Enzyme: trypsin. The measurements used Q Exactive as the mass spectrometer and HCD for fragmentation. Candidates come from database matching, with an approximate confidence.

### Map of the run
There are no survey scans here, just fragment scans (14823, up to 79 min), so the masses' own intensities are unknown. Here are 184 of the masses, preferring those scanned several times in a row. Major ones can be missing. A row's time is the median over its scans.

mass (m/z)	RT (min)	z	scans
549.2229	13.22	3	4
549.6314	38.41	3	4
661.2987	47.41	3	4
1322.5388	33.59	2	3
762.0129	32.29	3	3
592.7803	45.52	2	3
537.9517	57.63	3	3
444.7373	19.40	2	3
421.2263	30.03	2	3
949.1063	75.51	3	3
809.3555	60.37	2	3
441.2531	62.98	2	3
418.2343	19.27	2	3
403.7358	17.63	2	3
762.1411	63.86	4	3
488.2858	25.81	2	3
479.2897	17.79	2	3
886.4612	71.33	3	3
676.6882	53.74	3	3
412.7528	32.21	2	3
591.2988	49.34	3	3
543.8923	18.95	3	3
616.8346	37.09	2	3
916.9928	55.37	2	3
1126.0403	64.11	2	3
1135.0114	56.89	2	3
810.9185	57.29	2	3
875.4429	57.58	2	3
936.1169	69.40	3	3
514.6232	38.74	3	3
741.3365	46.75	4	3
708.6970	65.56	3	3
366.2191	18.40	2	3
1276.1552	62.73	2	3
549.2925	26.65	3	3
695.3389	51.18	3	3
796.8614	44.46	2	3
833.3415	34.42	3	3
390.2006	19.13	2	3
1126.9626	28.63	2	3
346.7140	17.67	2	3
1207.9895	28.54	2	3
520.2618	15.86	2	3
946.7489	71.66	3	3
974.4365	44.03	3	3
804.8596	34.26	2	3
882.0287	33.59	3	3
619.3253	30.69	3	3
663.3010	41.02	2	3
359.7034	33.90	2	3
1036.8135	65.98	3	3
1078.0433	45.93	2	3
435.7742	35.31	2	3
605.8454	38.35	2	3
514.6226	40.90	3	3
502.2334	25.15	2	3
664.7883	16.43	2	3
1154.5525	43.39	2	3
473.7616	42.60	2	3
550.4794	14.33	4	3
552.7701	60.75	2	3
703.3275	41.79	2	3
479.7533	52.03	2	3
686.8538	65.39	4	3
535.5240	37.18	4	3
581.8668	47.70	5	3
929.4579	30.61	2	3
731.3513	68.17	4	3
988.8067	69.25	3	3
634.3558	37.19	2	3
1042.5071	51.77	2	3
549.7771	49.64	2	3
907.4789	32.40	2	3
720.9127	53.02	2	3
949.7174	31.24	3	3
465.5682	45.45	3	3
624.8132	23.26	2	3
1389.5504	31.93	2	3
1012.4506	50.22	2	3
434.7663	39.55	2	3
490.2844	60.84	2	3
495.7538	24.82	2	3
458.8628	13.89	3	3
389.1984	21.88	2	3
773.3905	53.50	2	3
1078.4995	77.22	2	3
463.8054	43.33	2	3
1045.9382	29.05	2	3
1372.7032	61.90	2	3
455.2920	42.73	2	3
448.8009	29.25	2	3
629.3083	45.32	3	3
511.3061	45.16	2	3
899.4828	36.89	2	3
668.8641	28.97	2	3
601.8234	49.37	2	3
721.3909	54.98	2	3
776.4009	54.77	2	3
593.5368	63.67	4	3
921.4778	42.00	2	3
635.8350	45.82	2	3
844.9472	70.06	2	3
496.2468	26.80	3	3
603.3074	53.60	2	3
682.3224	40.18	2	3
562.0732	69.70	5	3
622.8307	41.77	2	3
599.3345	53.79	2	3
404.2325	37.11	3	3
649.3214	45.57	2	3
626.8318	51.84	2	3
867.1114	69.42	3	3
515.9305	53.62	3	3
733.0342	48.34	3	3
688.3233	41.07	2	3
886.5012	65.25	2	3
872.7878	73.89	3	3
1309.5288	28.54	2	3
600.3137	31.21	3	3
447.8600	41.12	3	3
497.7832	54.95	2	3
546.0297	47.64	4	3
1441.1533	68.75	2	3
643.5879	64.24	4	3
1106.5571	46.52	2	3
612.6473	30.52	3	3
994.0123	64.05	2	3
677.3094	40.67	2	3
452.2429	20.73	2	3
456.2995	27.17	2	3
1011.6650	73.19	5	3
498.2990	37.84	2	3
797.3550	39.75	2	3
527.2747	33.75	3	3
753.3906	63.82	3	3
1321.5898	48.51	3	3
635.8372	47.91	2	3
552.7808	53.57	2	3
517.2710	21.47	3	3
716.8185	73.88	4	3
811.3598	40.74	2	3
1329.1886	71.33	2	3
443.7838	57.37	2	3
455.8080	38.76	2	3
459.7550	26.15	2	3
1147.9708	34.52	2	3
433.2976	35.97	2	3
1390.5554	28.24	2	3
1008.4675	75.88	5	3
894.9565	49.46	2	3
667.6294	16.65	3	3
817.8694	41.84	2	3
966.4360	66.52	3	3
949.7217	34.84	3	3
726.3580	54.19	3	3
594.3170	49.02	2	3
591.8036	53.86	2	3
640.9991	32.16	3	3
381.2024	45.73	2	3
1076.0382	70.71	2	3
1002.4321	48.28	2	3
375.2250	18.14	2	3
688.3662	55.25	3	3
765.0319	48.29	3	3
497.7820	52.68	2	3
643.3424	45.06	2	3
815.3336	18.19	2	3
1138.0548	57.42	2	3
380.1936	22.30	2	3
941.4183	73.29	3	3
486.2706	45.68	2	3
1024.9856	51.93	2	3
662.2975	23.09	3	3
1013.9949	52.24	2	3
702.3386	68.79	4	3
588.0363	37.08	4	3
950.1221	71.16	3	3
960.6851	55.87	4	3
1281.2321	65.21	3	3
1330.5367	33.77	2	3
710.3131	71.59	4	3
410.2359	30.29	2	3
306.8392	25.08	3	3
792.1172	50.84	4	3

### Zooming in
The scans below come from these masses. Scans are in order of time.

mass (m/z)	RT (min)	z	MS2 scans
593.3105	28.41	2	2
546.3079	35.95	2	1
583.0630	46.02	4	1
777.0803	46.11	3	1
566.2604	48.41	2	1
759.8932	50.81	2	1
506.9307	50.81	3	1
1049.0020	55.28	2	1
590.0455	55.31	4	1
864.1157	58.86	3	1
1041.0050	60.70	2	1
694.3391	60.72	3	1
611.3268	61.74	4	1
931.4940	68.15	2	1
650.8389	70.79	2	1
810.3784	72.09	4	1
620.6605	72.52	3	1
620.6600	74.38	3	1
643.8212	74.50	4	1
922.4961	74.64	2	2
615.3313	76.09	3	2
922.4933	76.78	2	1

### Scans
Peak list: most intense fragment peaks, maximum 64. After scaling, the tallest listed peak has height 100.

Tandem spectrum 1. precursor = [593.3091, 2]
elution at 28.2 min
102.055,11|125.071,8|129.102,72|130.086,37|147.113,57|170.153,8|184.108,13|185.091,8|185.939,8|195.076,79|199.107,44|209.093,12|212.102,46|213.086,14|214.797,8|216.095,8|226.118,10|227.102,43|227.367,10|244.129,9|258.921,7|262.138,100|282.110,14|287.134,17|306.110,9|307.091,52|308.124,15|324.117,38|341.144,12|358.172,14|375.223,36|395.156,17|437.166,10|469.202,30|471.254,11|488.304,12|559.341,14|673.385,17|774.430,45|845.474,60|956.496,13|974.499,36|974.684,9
Putative peptide: NPEATNALIDK
Chance of being right: 0.99
Fragment assignments:
102.055	imm. E
129.102	y1-H2O
130.086	y1-NH3
147.113	y1
184.108	a2
195.076	b2-NH3
199.107	internal PE-CO
209.093	internal PE-H2O
212.102	b2
216.095	internal TN
227.102	internal PE
244.129	y2-H2O
262.138	y2
287.134	internal ATN
324.117	b3-NH3
341.144	b3
358.172	internal ATNA
375.223	y3
395.156	b4-NH3
488.304	y4
559.341	y5
673.385	y6
774.430	y7
845.474	y8
956.496	y9-H2O
974.499	y9

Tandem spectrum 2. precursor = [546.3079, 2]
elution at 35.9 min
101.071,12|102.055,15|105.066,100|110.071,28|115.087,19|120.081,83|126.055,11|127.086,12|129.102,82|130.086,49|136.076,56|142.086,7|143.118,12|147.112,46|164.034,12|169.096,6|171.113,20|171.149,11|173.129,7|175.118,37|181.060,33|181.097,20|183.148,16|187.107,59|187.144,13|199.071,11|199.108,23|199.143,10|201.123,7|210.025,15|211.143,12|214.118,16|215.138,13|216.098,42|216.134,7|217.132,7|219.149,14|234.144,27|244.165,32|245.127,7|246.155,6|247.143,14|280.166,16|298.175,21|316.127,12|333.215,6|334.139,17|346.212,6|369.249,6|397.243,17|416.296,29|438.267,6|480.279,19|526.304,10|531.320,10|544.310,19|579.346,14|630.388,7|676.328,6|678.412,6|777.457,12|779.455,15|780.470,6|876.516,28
Putative peptide: SQPTVVFVSK
Chance of being right: 0.99
Fragment assignments:
101.071	imm. Q
120.081	imm. F
129.102	y1-H2O
130.086	y1-NH3
147.112	y1
199.071	b2-NH3
216.098	b2
216.134	y2-H2O
234.144	y2
280.166	internal PTV-H2O
298.175	internal PTV
333.215	y3
346.212	internal VVF
397.243	internal PTVV
480.279	y4
544.310	internal PTVVF
579.346	y5
678.412	y6
779.455	y7
876.516	y8

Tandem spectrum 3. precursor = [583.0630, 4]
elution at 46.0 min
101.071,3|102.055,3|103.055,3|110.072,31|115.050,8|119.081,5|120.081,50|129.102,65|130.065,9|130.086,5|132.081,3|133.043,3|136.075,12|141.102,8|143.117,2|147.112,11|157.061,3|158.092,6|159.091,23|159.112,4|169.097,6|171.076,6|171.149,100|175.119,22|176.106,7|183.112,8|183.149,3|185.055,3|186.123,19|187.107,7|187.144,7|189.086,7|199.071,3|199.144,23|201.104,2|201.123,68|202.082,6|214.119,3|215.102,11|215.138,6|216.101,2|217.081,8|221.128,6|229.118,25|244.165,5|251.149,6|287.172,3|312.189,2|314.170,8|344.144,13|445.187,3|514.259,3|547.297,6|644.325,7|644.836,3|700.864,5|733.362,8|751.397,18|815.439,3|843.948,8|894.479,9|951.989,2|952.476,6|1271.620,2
Putative peptide: VVDLDTGKTLGVNQRGELC(+57.02)VR
Chance of being right: 0.99
Fragment assignments:
101.071	imm. Q
102.055	imm. E
133.043	imm. C(cam)
158.092	y1-NH3
171.149	a2
175.119	y1
199.144	b2
287.172	internal TGK
314.170	b3
344.144	internal DLD
445.187	internal DLDT
547.297	y4
644.325	y11++
700.864	y12++
733.362	y6
751.397	y13++
815.439	y14++
843.948	y15++
894.479	y16++
951.989	y17++

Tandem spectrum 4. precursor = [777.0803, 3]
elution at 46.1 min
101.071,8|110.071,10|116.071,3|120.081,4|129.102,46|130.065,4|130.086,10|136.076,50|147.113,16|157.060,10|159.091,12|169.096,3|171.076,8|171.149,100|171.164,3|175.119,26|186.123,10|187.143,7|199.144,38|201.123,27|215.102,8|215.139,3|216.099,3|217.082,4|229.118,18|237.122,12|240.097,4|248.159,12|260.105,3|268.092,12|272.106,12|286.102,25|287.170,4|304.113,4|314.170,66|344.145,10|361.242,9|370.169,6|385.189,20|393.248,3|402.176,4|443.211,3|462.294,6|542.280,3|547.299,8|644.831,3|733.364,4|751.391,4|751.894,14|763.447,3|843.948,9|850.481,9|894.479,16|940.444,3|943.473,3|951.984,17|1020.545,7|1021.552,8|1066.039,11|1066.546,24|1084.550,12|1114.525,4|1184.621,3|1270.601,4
The same neutral mass as scan 3, in a different charge state and at about the same time. Recurring here: scan 3's b3, y1, y4, y6, y13++, y15++, y16++ and y17++.
Putative peptide: VVDLDTGKTLGVNQRGELC(+57.02)VR
Chance of being right: 0.90
Fragment assignments:
101.071	imm. Q
171.149	a2
175.119	y1
199.144	b2
287.170	internal TGK
314.170	b3
344.145	internal DLD
443.211	internal VDLD
542.280	b5
547.299	y4
733.364	y6
751.391	y13++
843.948	y15++
894.479	y16++
943.473	y17-NH3++
951.984	y17++
1066.039	y19++
1066.546	y19++ isotope
1114.525	y9-NH3

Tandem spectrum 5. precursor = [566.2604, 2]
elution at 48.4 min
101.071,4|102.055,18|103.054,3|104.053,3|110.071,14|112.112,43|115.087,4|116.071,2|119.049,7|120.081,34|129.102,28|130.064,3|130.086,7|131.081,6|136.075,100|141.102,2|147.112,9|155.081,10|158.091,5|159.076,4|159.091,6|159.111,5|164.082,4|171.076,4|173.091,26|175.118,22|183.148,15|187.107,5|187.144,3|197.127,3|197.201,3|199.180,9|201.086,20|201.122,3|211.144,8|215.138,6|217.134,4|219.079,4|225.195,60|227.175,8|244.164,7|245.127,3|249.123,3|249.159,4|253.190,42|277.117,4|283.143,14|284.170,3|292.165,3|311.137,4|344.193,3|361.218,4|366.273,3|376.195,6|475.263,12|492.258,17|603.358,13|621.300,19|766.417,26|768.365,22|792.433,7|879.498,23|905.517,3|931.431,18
Putative peptide: AEYFEMSVR
Chance of being right: 0.99
Fragment assignments:
102.055	imm. E
104.053	imm. M
120.081	imm. F
136.075	imm. Y
158.091	y1-NH3
173.091	a2
175.118	y1
201.086	b2
344.193	y3-NH3
361.218	y3
492.258	y4
621.300	y5
768.365	y6
931.431	y7

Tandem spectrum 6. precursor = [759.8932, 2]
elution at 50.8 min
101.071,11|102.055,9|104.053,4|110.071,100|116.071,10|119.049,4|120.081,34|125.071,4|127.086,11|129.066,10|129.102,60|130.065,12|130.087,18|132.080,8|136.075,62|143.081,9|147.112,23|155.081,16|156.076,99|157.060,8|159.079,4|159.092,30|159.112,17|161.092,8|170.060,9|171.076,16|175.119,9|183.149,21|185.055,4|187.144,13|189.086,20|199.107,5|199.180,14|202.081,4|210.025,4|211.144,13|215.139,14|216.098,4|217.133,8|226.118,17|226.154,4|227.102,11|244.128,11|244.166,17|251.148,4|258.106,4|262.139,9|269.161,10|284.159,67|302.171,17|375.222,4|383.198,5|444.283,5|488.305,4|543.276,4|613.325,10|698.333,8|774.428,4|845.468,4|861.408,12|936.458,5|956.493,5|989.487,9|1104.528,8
Putative peptide: STLIDKYDLSNLH
Chance of being right: 0.99
Fragment assignments:
110.071	imm. H
136.075	imm. Y
156.076	y1
161.092	a2
171.076	b2-H2O
187.144	internal TL-CO
189.086	b2
202.081	internal SN
215.139	internal TL
244.128	internal DK
251.148	y2-H2O
269.161	y2
284.159	b3-H2O
302.171	b3
383.198	y3
861.408	y7
936.458	b8
1104.528	y9

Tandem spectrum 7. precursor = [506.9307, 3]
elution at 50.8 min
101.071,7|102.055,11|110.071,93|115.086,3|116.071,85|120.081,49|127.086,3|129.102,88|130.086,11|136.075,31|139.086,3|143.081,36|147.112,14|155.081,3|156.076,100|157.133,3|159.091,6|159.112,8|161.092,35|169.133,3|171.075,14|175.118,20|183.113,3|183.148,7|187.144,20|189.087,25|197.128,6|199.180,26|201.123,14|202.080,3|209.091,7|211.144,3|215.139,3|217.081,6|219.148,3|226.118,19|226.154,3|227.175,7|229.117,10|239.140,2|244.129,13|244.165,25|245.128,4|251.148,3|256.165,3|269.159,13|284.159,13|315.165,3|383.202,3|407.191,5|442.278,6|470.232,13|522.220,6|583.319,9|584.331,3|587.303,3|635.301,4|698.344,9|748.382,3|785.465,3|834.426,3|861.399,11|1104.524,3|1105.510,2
Same neutral mass as scan 6, at another charge and at about the same time. Recurring here: that scan's b2, y1, y2, y3, y7 and y9.
Putative peptide: STLIDKYDLSNLH
Chance of being right: 0.99
Fragment assignments:
110.071	imm. H
136.075	imm. Y
156.076	y1
161.092	a2
171.075	b2-H2O
189.087	b2
251.148	y2-H2O
269.159	y2
284.159	b3-H2O
315.165	internal LSN
383.202	y3
407.191	internal DKY
470.232	y4
522.220	internal DKYD
583.319	y5
698.344	y6
861.399	y7
1104.524	y9

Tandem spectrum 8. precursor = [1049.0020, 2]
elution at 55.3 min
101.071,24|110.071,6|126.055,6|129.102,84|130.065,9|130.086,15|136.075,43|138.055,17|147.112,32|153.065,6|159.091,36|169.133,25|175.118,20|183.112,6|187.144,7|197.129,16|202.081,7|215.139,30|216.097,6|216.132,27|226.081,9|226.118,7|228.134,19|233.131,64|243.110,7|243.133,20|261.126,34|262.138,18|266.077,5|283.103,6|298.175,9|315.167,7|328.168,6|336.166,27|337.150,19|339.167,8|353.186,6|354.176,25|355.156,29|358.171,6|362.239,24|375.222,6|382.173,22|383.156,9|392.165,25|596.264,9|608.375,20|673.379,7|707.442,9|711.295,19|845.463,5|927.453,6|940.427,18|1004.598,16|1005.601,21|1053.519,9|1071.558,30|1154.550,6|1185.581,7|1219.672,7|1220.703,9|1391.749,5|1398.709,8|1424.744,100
Against scan 1, the neutral mass is about 911.39 Da heavier. Shared peaks include scan 1's y1, y2, y3, y6 and y8.
Putative peptide: M(+15.99)IMSGYVNNPEATNALIDK
Chance of being right: 0.90
Alternative assignments: MIM(+15.99)SGYVNNPEATNALIDK (prob. 0.05)
Localization is not certain.
Fragment assignments (top candidate):
129.102	y1-H2O
130.086	y1-NH3
136.075	imm. Y
147.112	y1
197.129	b2-CH4SO
233.131	a2
243.110	b2-H2O
261.126	b2
262.138	y2
328.168	b3-CH4SO
358.171	internal ATNA
375.222	y3
392.165	b3
673.379	y6
845.463	y8
1071.558	y10
1398.709	y13

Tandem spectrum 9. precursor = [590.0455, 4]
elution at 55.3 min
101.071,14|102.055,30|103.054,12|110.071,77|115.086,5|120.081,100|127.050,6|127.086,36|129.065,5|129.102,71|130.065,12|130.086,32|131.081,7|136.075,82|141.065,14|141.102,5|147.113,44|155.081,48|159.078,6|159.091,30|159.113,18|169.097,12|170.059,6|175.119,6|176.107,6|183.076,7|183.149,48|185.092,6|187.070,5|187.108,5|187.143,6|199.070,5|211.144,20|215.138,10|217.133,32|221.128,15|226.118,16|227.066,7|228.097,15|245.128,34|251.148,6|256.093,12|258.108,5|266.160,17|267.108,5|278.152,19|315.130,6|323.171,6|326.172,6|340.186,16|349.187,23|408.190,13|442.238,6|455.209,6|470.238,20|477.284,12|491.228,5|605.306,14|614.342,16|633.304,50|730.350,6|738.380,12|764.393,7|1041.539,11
Putative peptide: GPAPFYPLEDGTAGEQLHKAMK
Chance of being right: 0.99
Fragment assignments:
101.071	imm. Q
102.055	imm. E
110.071	imm. H
120.081	imm. F
127.086	a2
129.065	internal AG
129.102	y1-H2O
130.086	y1-NH3
136.075	imm. Y
141.102	internal PA-CO
147.113	y1
155.081	b2
169.097	internal PA
183.149	internal PL-CO
187.070	internal GE
211.144	internal PL
217.133	internal PF-CO
226.118	b3
245.128	internal PF
251.148	internal LH
258.108	internal EQ
266.160	internal HK
278.152	y2
315.130	internal GEQ
323.171	b4
340.186	internal PLE
349.187	y3
408.190	internal PFY
455.209	internal PLED
470.238	b5
477.284	y4
605.306	a6
614.342	y5
633.304	b6
730.350	b7
1041.539	y9

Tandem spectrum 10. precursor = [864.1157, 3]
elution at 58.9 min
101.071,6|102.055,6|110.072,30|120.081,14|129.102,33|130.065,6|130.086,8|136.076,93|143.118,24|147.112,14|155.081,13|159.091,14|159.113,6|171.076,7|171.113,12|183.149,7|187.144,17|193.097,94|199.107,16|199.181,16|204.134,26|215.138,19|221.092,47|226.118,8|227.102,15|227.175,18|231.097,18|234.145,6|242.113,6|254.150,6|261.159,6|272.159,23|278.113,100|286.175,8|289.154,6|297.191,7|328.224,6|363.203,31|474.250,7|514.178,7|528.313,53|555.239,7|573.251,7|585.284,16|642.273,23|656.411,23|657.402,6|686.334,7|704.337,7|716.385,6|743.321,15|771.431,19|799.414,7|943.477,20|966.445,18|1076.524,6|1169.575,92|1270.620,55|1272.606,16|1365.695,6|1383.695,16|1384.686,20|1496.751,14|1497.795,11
Putative peptide: GYGLTETTSAILITPEGDDKPGAVGK
Chance of being right: 0.90
Fragment assignments:
102.055	imm. E
129.102	y1-H2O
130.086	y1-NH3
136.076	imm. Y
143.118	internal GL-CO
147.112	y1
155.081	internal PG
171.113	internal GL
187.144	internal LT-CO
193.097	a2
199.107	internal TP
199.181	internal IL-CO
204.134	y2
215.138	internal LT
221.092	b2
226.118	internal PGA
227.102	internal PE
227.175	internal IL
231.097	internal TE
254.150	internal GLT-H2O
272.159	internal GLT
278.113	b3
286.175	y3-NH3
328.224	internal LIT
514.178	internal PEGDD
528.313	y6
585.284	y12++
642.273	internal PEGDDK
656.411	y7
771.431	y8
943.477	y10
1076.524	b11-H2O
1169.575	y12
1270.620	y13
1365.695	y14-H2O
1383.695	y14
1384.686	y14 isotope

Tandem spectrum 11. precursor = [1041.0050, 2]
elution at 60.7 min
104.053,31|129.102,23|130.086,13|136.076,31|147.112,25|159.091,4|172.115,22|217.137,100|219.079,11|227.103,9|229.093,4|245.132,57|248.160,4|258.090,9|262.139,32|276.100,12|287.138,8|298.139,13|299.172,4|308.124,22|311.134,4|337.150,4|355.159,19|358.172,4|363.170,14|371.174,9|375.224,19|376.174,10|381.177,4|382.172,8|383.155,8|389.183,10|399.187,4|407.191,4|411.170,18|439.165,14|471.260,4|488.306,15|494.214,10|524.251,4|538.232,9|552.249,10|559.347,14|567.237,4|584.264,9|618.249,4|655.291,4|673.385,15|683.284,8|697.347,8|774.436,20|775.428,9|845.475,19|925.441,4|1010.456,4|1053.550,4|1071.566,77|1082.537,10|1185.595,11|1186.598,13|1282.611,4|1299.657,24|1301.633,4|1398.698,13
Compared with scan 8, this peptide measures about 15.99 Da lighter. Shared peaks include scan 8's y1, y2, y3, y6, y8, y10 and y13. Moved by the same mass: scan 8's b2 to 245.132, b3 to 376.174.
Putative peptide: MIMSGYVNNPEATNALIDK
Chance of being right: 0.99
Fragment assignments:
104.053	imm. M
129.102	y1-H2O
130.086	y1-NH3
136.076	imm. Y
147.112	y1
217.137	a2
219.079	internal MS
227.103	internal PE
229.093	internal NN
245.132	b2
258.090	internal MSG-H2O
262.139	y2
276.100	internal MSG
298.139	internal PEA
299.172	internal NAL
308.124	internal SGY
358.172	internal ATNA
375.224	y3
376.174	b3
389.183	internal IMSG
399.187	internal PEAT
407.191	internal SGYV
439.165	internal MSGY
488.306	y4
559.347	y5
584.264	internal PEATNA
655.291	a6
673.385	y6
683.284	b6
774.436	y7
845.475	y8
1010.456	b9
1053.550	y10-H2O
1071.566	y10
1185.595	y11
1186.598	y11 isotope
1282.611	y12-NH3
1299.657	y12
1398.698	y13

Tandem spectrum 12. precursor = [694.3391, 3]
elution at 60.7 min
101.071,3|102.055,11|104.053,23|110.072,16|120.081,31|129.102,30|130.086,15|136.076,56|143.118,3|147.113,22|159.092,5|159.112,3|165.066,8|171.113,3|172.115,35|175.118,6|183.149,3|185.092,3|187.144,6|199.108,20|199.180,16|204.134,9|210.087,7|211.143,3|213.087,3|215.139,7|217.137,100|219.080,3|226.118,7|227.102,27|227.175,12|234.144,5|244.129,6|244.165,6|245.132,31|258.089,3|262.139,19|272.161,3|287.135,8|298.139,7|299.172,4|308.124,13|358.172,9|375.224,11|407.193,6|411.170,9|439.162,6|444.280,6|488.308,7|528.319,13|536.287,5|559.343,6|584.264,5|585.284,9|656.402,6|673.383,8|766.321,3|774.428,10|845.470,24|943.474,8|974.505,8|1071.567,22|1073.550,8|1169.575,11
The same neutral mass as scan 11, at another charge and at about the same time. Recurring here: scan 11's y2, y3, y4, y5, y6, y7, y8 and y10.
Putative peptide: MIMSGYVNNPEATNALIDK
Chance of being right: 0.99
Fragment assignments:
102.055	imm. E
104.053	imm. M
129.102	y1-H2O
130.086	y1-NH3
136.076	imm. Y
147.113	y1
199.108	internal PE-CO
199.180	internal LI-CO
217.137	a2
219.080	internal MS
227.102	internal PE
227.175	internal LI
244.129	y2-H2O
245.132	b2
262.139	y2
287.135	internal ATN
298.139	internal PEA
299.172	internal NAL
308.124	internal SGY
358.172	internal ATNA
375.224	y3
407.193	internal SGYV
439.162	internal MSGY
488.308	y4
536.287	y10++
559.343	y5
584.264	internal PEATNA
673.383	y6
774.428	y7
845.470	y8
974.505	y9
1071.567	y10

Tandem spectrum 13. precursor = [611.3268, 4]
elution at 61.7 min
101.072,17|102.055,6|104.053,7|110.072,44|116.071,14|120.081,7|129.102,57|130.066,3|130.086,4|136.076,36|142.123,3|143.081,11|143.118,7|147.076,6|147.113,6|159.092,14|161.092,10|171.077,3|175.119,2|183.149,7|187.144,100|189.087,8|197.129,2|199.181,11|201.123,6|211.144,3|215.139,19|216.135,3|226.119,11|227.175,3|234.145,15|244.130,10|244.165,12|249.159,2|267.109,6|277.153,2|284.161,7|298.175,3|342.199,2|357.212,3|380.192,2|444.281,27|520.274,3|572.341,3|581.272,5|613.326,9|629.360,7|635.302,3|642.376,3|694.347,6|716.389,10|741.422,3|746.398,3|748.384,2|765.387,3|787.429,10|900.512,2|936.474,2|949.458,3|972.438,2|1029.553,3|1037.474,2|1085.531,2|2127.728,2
Putative peptide: TLIDKYDLSNLHEIASGGAPLSK
Chance of being right: 0.99
Fragment assignments:
102.055	imm. E
110.072	imm. H
129.102	y1-H2O
130.086	y1-NH3
136.076	imm. Y
147.113	y1
183.149	internal PL-CO
187.144	a2
197.129	b2-H2O
199.181	internal LI-CO
201.123	internal LS
211.144	internal PL
215.139	b2
216.135	y2-H2O
226.119	internal GAP
227.175	internal LI
234.145	y2
244.130	internal DK
249.159	y5-H2O++
267.109	internal HE
298.175	internal PLS
342.199	internal LID
357.212	internal IDK
380.192	internal LHE
444.281	y4
520.274	internal IDKY
572.341	y6
629.360	y7
716.389	y8
787.429	y9
900.512	y10
936.474	y18++
1029.553	y11

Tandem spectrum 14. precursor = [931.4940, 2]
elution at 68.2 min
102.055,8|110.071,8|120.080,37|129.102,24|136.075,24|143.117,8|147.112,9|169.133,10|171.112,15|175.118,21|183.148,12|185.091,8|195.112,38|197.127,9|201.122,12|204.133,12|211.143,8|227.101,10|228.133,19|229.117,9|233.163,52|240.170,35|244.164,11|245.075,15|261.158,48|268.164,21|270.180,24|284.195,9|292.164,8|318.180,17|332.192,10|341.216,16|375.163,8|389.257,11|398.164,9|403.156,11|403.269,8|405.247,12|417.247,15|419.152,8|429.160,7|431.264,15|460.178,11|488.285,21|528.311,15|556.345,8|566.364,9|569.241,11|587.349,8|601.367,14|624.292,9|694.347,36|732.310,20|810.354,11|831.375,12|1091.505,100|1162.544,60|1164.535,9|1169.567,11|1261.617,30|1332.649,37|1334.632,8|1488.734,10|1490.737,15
Putative peptide: LFIGVAVAPANDIYNER
Chance of being right: 0.99
Fragment assignments:
102.055	imm. E
120.080	imm. F
136.075	imm. Y
143.117	internal IG-CO
171.112	internal IG
175.118	y1
201.122	internal DI-CO
228.133	internal GVA
229.117	internal DI
233.163	a2
261.158	b2
268.164	internal VAP
270.180	internal IGV
318.180	internal FIG
341.216	internal IGVA
398.164	internal PAND
403.269	a4
417.247	internal FIGV
431.264	b4
601.367	b6
694.347	y5
1091.505	y9
1162.544	y10
1261.617	y11
1332.649	y12
1488.734	y14

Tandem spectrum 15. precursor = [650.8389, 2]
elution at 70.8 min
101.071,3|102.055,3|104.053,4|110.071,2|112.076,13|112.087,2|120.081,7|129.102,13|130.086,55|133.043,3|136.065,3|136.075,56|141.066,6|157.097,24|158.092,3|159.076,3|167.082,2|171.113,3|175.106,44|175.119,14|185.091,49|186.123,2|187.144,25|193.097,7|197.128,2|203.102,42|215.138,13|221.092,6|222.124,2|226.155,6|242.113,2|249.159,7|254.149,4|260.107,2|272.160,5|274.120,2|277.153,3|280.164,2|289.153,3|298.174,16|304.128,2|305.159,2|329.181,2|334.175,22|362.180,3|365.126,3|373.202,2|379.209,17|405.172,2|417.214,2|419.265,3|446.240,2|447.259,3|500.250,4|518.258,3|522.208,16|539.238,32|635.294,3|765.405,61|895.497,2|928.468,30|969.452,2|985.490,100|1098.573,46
Putative peptide: TTLGYLIC(+57.02)GFR
Chance of being right: 0.99
Fragment assignments:
112.087	imm. R-NH3
120.081	imm. F
133.043	imm. C(cam)
136.075	imm. Y
158.092	y1-NH3
171.113	internal LG
175.106	a2
175.119	y1
185.091	b2-H2O
187.144	internal TL-CO
193.097	internal GY-CO
197.128	internal TL-H2O
203.102	b2
215.138	internal TL
221.092	internal GY
249.159	internal YL-CO
254.149	internal TLG-H2O
272.160	internal TLG
274.120	internal IC(+57.02)
277.153	internal YL
298.174	b3-H2O
305.159	y2-NH3
334.175	internal LGY
362.180	y3-NH3
365.126	internal C(+57.02)GF
379.209	y3
447.259	internal LGYL
518.258	b5-H2O
522.208	y4-NH3
539.238	y4
635.294	y5-NH3
765.405	y6
928.468	y7
985.490	y8
1098.573	y9

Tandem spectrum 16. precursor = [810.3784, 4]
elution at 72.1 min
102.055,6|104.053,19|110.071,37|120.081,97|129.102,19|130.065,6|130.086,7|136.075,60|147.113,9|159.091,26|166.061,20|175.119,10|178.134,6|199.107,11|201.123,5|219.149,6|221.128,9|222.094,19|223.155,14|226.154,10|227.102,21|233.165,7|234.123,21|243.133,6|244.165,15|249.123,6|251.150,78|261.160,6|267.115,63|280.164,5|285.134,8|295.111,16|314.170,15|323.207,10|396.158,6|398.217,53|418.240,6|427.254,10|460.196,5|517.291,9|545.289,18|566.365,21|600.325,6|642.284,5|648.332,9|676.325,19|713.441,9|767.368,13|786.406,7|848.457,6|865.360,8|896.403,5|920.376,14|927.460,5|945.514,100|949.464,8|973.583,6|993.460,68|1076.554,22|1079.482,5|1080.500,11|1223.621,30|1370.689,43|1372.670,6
Putative peptide: MYTFVTSHLPPGFNEYDFVPESFDRDK
Chance of being right: 0.90
Fragment assignments:
102.055	imm. E
104.053	imm. M
110.071	imm. H
120.081	imm. F
129.102	y1-H2O
130.086	y1-NH3
136.075	imm. Y
147.113	y1
267.115	a2
295.111	b2
396.158	b3
418.240	y3
642.284	internal PPGFNE
767.368	y6
896.403	y7
993.460	y8
1080.500	b9

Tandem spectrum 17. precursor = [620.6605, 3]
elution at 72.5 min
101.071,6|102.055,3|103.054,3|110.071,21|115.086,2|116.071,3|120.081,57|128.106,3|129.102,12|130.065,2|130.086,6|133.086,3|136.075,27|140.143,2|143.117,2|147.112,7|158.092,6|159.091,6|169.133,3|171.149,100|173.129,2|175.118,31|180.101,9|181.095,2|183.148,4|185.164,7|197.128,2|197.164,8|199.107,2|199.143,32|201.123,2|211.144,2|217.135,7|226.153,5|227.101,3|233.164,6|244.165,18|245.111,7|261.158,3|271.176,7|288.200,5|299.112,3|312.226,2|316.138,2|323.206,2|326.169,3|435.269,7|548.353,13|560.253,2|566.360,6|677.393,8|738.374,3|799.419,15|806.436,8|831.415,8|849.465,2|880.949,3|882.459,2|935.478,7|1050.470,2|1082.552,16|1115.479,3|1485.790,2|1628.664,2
Putative peptide: VVLM(+15.99)YRFEEELFLR
Chance of being right: 0.99
Fragment assignments:
102.055	imm. E
120.081	imm. F
136.075	imm. Y
158.092	y1-NH3
171.149	a2
175.118	y1
199.143	b2
233.164	internal LF-CO
261.158	internal LF
271.176	y2-NH3
288.200	y2
312.226	b3
435.269	y3
548.353	y4
677.393	y5
799.419	y12-CH4SO++
806.436	y6
831.415	y12++
880.949	y13++
935.478	y7
1082.552	y8

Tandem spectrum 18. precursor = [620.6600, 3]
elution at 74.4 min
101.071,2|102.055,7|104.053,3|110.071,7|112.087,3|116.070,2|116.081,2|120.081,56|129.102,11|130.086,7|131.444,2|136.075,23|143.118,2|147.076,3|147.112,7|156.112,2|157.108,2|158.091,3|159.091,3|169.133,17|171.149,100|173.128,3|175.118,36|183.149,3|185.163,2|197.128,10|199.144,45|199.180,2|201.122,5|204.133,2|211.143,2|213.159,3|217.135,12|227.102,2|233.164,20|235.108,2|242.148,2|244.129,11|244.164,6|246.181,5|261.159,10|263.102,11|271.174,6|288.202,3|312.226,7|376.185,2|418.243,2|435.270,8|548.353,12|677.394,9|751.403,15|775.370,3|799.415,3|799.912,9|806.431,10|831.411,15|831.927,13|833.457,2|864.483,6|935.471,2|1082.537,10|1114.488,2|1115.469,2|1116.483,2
The same precursor as scan 17, but 2 min later. Shared peaks include scan 17's y2, y3, y4, y5, y6, y7, y8 and y12++.
Putative peptide: VVLM(+15.99)YRFEEELFLR
Chance of being right: 0.99
Fragment assignments:
102.055	imm. E
104.053	imm. M
112.087	imm. R-NH3
120.081	imm. F
136.075	imm. Y
157.108	y1-H2O
158.091	y1-NH3
171.149	a2
175.118	y1
185.163	internal VL-CO
199.144	b2
213.159	internal VL
233.164	internal LF-CO
261.159	internal LF
271.174	y2-NH3
288.202	y2
312.226	b3
418.243	y3-NH3
435.270	y3
548.353	y4
677.394	y5
799.415	y12-CH4SO++
806.431	y6
831.411	y12++
935.471	y7
1082.537	y8

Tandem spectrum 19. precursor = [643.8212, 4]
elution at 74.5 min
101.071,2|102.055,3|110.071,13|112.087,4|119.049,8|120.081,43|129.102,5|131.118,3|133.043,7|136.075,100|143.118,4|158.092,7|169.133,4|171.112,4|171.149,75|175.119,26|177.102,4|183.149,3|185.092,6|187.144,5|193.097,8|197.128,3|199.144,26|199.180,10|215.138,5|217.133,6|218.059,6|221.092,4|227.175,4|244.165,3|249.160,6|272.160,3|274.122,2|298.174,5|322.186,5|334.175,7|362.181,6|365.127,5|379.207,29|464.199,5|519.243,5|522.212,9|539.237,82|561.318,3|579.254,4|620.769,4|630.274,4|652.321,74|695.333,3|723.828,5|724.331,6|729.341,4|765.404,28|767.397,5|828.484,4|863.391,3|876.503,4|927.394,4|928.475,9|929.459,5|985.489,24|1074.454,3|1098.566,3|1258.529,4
Relative to scan 15, this peptide measures about 1271.59 Da heavier. Recurring here: scan 15's y1, y3, y4, y6, y7, y8 and y9.
Putative peptide: VVPFHHGFGM(+15.99)FTTLGYLIC(+57.02)GFR
Chance of being right: 0.70
Alternative assignments: VVPFH(+15.99)HGFGMFTTLGYLIC(+57.02)GFR (prob. 0.10); VVPFHH(+15.99)GFGMFTTLGYLIC(+57.02)GFR (prob. 0.10)
Localization is not certain.
Fragment assignments (top candidate):
110.071	imm. H
112.087	imm. R-NH3
120.081	imm. F
133.043	imm. C(cam)
136.075	imm. Y
143.118	internal LG-CO
158.092	y1-NH3
169.133	internal VP-CO
171.112	internal LG
171.149	a2
175.119	y1
187.144	internal TL-CO
193.097	internal GY-CO
197.128	internal VP
199.144	b2
199.180	internal LI-CO
215.138	internal TL
218.059	internal C(+57.02)G
221.092	internal GY
227.175	internal LI
272.160	internal TLG
274.122	internal IC(+57.02)
322.186	y2
334.175	internal LGY
362.181	y3-NH3
365.127	internal C(+57.02)GF
379.207	y3
519.243	internal PFHH
522.212	y4-NH3
539.237	y4
652.321	y5
765.404	y6
928.475	y7
985.489	y8
1098.566	y9

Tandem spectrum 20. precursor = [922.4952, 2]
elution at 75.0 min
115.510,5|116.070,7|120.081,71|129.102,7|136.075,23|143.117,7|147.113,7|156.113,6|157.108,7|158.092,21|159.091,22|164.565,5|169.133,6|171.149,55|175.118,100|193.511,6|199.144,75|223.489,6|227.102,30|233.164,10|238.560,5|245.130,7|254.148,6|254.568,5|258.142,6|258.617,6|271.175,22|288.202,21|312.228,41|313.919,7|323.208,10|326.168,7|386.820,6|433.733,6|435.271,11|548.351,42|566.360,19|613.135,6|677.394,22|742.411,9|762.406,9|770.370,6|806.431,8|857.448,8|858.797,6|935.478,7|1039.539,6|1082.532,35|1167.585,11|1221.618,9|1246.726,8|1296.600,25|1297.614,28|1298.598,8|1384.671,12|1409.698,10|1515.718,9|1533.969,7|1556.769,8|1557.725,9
Compared with scan 18, the neutral mass is about 15.98 Da lighter. The peaks in common include scan 18's y1, y2, y3, y4, y5, y6, y7 and y8.
Putative peptide: VVLMYRFEEELFLR
Chance of being right: 0.99
Fragment assignments:
120.081	imm. F
136.075	imm. Y
157.108	y1-H2O
158.092	y1-NH3
171.149	a2
175.118	y1
199.144	b2
245.130	internal LM
271.175	y2-NH3
288.202	y2
312.228	b3
435.271	y3
548.351	y4
677.394	y5
770.370	b12-NH3++
806.431	y6
935.478	y7
1082.532	y8
1167.585	b9
1221.618	y9-NH3
1296.600	b10
1297.614	b10 isotope
1384.671	y10-NH3
1409.698	b11
1515.718	y11-NH3
1556.769	b12

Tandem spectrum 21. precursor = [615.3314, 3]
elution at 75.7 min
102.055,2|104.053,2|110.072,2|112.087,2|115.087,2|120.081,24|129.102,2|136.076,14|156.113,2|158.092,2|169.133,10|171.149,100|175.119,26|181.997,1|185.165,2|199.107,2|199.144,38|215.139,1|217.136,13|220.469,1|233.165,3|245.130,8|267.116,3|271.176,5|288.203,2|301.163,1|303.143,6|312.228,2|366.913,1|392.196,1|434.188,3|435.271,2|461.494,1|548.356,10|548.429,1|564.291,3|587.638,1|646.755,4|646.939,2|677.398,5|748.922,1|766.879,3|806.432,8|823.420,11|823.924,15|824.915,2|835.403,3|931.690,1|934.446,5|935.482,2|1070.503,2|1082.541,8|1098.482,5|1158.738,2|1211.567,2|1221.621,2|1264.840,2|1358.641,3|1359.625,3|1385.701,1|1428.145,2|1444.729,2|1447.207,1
Same neutral mass as scan 20, in a different charge state. The peaks in common include that scan's y1, y2, y3, y4, y5, y6, y7 and y8.
Putative peptide: VVLMYRFEEELFLR
Chance of being right: 0.99
Fragment assignments:
102.055	imm. E
104.053	imm. M
112.087	imm. R-NH3
120.081	imm. F
136.076	imm. Y
158.092	y1-NH3
171.149	a2
175.119	y1
199.144	b2
217.136	internal LM-CO
245.130	internal LM
271.176	y2-NH3
288.203	y2
312.228	b3
435.271	y3
548.356	y4
677.398	y5
766.879	y11++
806.432	y6
823.420	y12++
823.924	y12++ isotope
935.482	y7
1082.541	y8
1221.621	y9-NH3

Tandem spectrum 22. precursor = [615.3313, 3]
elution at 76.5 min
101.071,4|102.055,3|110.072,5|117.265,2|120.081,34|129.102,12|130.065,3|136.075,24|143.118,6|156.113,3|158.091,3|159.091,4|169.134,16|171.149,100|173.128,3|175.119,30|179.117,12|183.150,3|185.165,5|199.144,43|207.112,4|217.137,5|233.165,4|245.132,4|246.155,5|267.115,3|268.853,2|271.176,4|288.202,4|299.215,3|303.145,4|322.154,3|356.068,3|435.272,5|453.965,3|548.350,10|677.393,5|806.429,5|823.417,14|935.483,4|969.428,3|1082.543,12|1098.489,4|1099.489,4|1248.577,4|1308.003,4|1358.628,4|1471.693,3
The same precursor as scan 21. Recurring here: scan 21's y2, y3, y4, y5, y6, y7, y8 and y12++.
Putative peptide: VVLMYRFEEELFLR
Chance of being right: 0.99
Fragment assignments:
102.055	imm. E
120.081	imm. F
136.075	imm. Y
158.091	y1-NH3
171.149	a2
175.119	y1
199.144	b2
217.137	internal LM-CO
245.132	internal LM
271.176	y2-NH3
288.202	y2
435.272	y3
548.350	y4
677.393	y5
806.429	y6
823.417	y12++
935.483	y7
1082.543	y8

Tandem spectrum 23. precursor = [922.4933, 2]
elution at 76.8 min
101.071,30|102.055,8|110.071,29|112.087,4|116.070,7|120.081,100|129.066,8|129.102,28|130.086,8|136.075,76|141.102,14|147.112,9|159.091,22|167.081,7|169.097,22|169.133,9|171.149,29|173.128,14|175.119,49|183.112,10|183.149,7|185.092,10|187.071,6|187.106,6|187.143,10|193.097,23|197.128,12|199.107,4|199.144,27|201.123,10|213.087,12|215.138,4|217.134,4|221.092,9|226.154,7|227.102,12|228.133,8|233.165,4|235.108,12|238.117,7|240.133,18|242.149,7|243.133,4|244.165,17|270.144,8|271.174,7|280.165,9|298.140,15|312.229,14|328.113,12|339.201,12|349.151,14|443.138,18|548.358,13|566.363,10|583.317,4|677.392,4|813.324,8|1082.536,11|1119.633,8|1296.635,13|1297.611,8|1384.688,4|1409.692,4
The same neutral mass as scan 22, in a different charge state and at about the same time. Shared peaks include scan 22's b2, y1, y4, y5 and y8.
Putative peptide: VVLMYRFEEELFLR
Chance of being right: 0.99
Fragment assignments:
102.055	imm. E
112.087	imm. R-NH3
120.081	imm. F
136.075	imm. Y
171.149	a2
175.119	y1
199.144	b2
271.174	y2-NH3
312.229	b3
548.358	y4
677.392	y5
1082.536	y8
1296.635	b10
1384.688	y10-NH3
1409.692	b11

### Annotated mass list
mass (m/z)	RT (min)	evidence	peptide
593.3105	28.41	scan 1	NPEATNALIDK
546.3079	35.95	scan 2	SQPTVVFVSK
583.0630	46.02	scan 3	VVDLDTGKTLGVNQRGELC(+57.02)VR
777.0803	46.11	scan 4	VVDLDTGKTLGVNQRGELC(+57.02)VR
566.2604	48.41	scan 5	AEYFEMSVR
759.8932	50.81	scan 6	STLIDKYDLSNLH
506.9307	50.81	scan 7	STLIDKYDLSNLH
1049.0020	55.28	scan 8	M(+15.99)IMSGYVNNPEATNALIDK (site uncertain)
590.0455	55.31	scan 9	GPAPFYPLEDGTAGEQLHKAMK
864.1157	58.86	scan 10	GYGLTETTSAILITPEGDDKPGAVGK
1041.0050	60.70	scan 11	MIMSGYVNNPEATNALIDK
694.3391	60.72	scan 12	MIMSGYVNNPEATNALIDK
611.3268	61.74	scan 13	TLIDKYDLSNLHEIASGGAPLSK
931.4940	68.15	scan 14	LFIGVAVAPANDIYNER
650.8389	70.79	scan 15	TTLGYLIC(+57.02)GFR
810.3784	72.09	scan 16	MYTFVTSHLPPGFNEYDFVPESFDRDK
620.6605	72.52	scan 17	VVLM(+15.99)YRFEEELFLR
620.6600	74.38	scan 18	VVLM(+15.99)YRFEEELFLR
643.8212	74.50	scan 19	VVPFHHGFGM(+15.99)FTTLGYLIC(+57.02)GFR (site uncertain)
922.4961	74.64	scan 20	VVLMYRFEEELFLR
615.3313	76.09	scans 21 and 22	VVLMYRFEEELFLR
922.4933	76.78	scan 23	VVLMYRFEEELFLR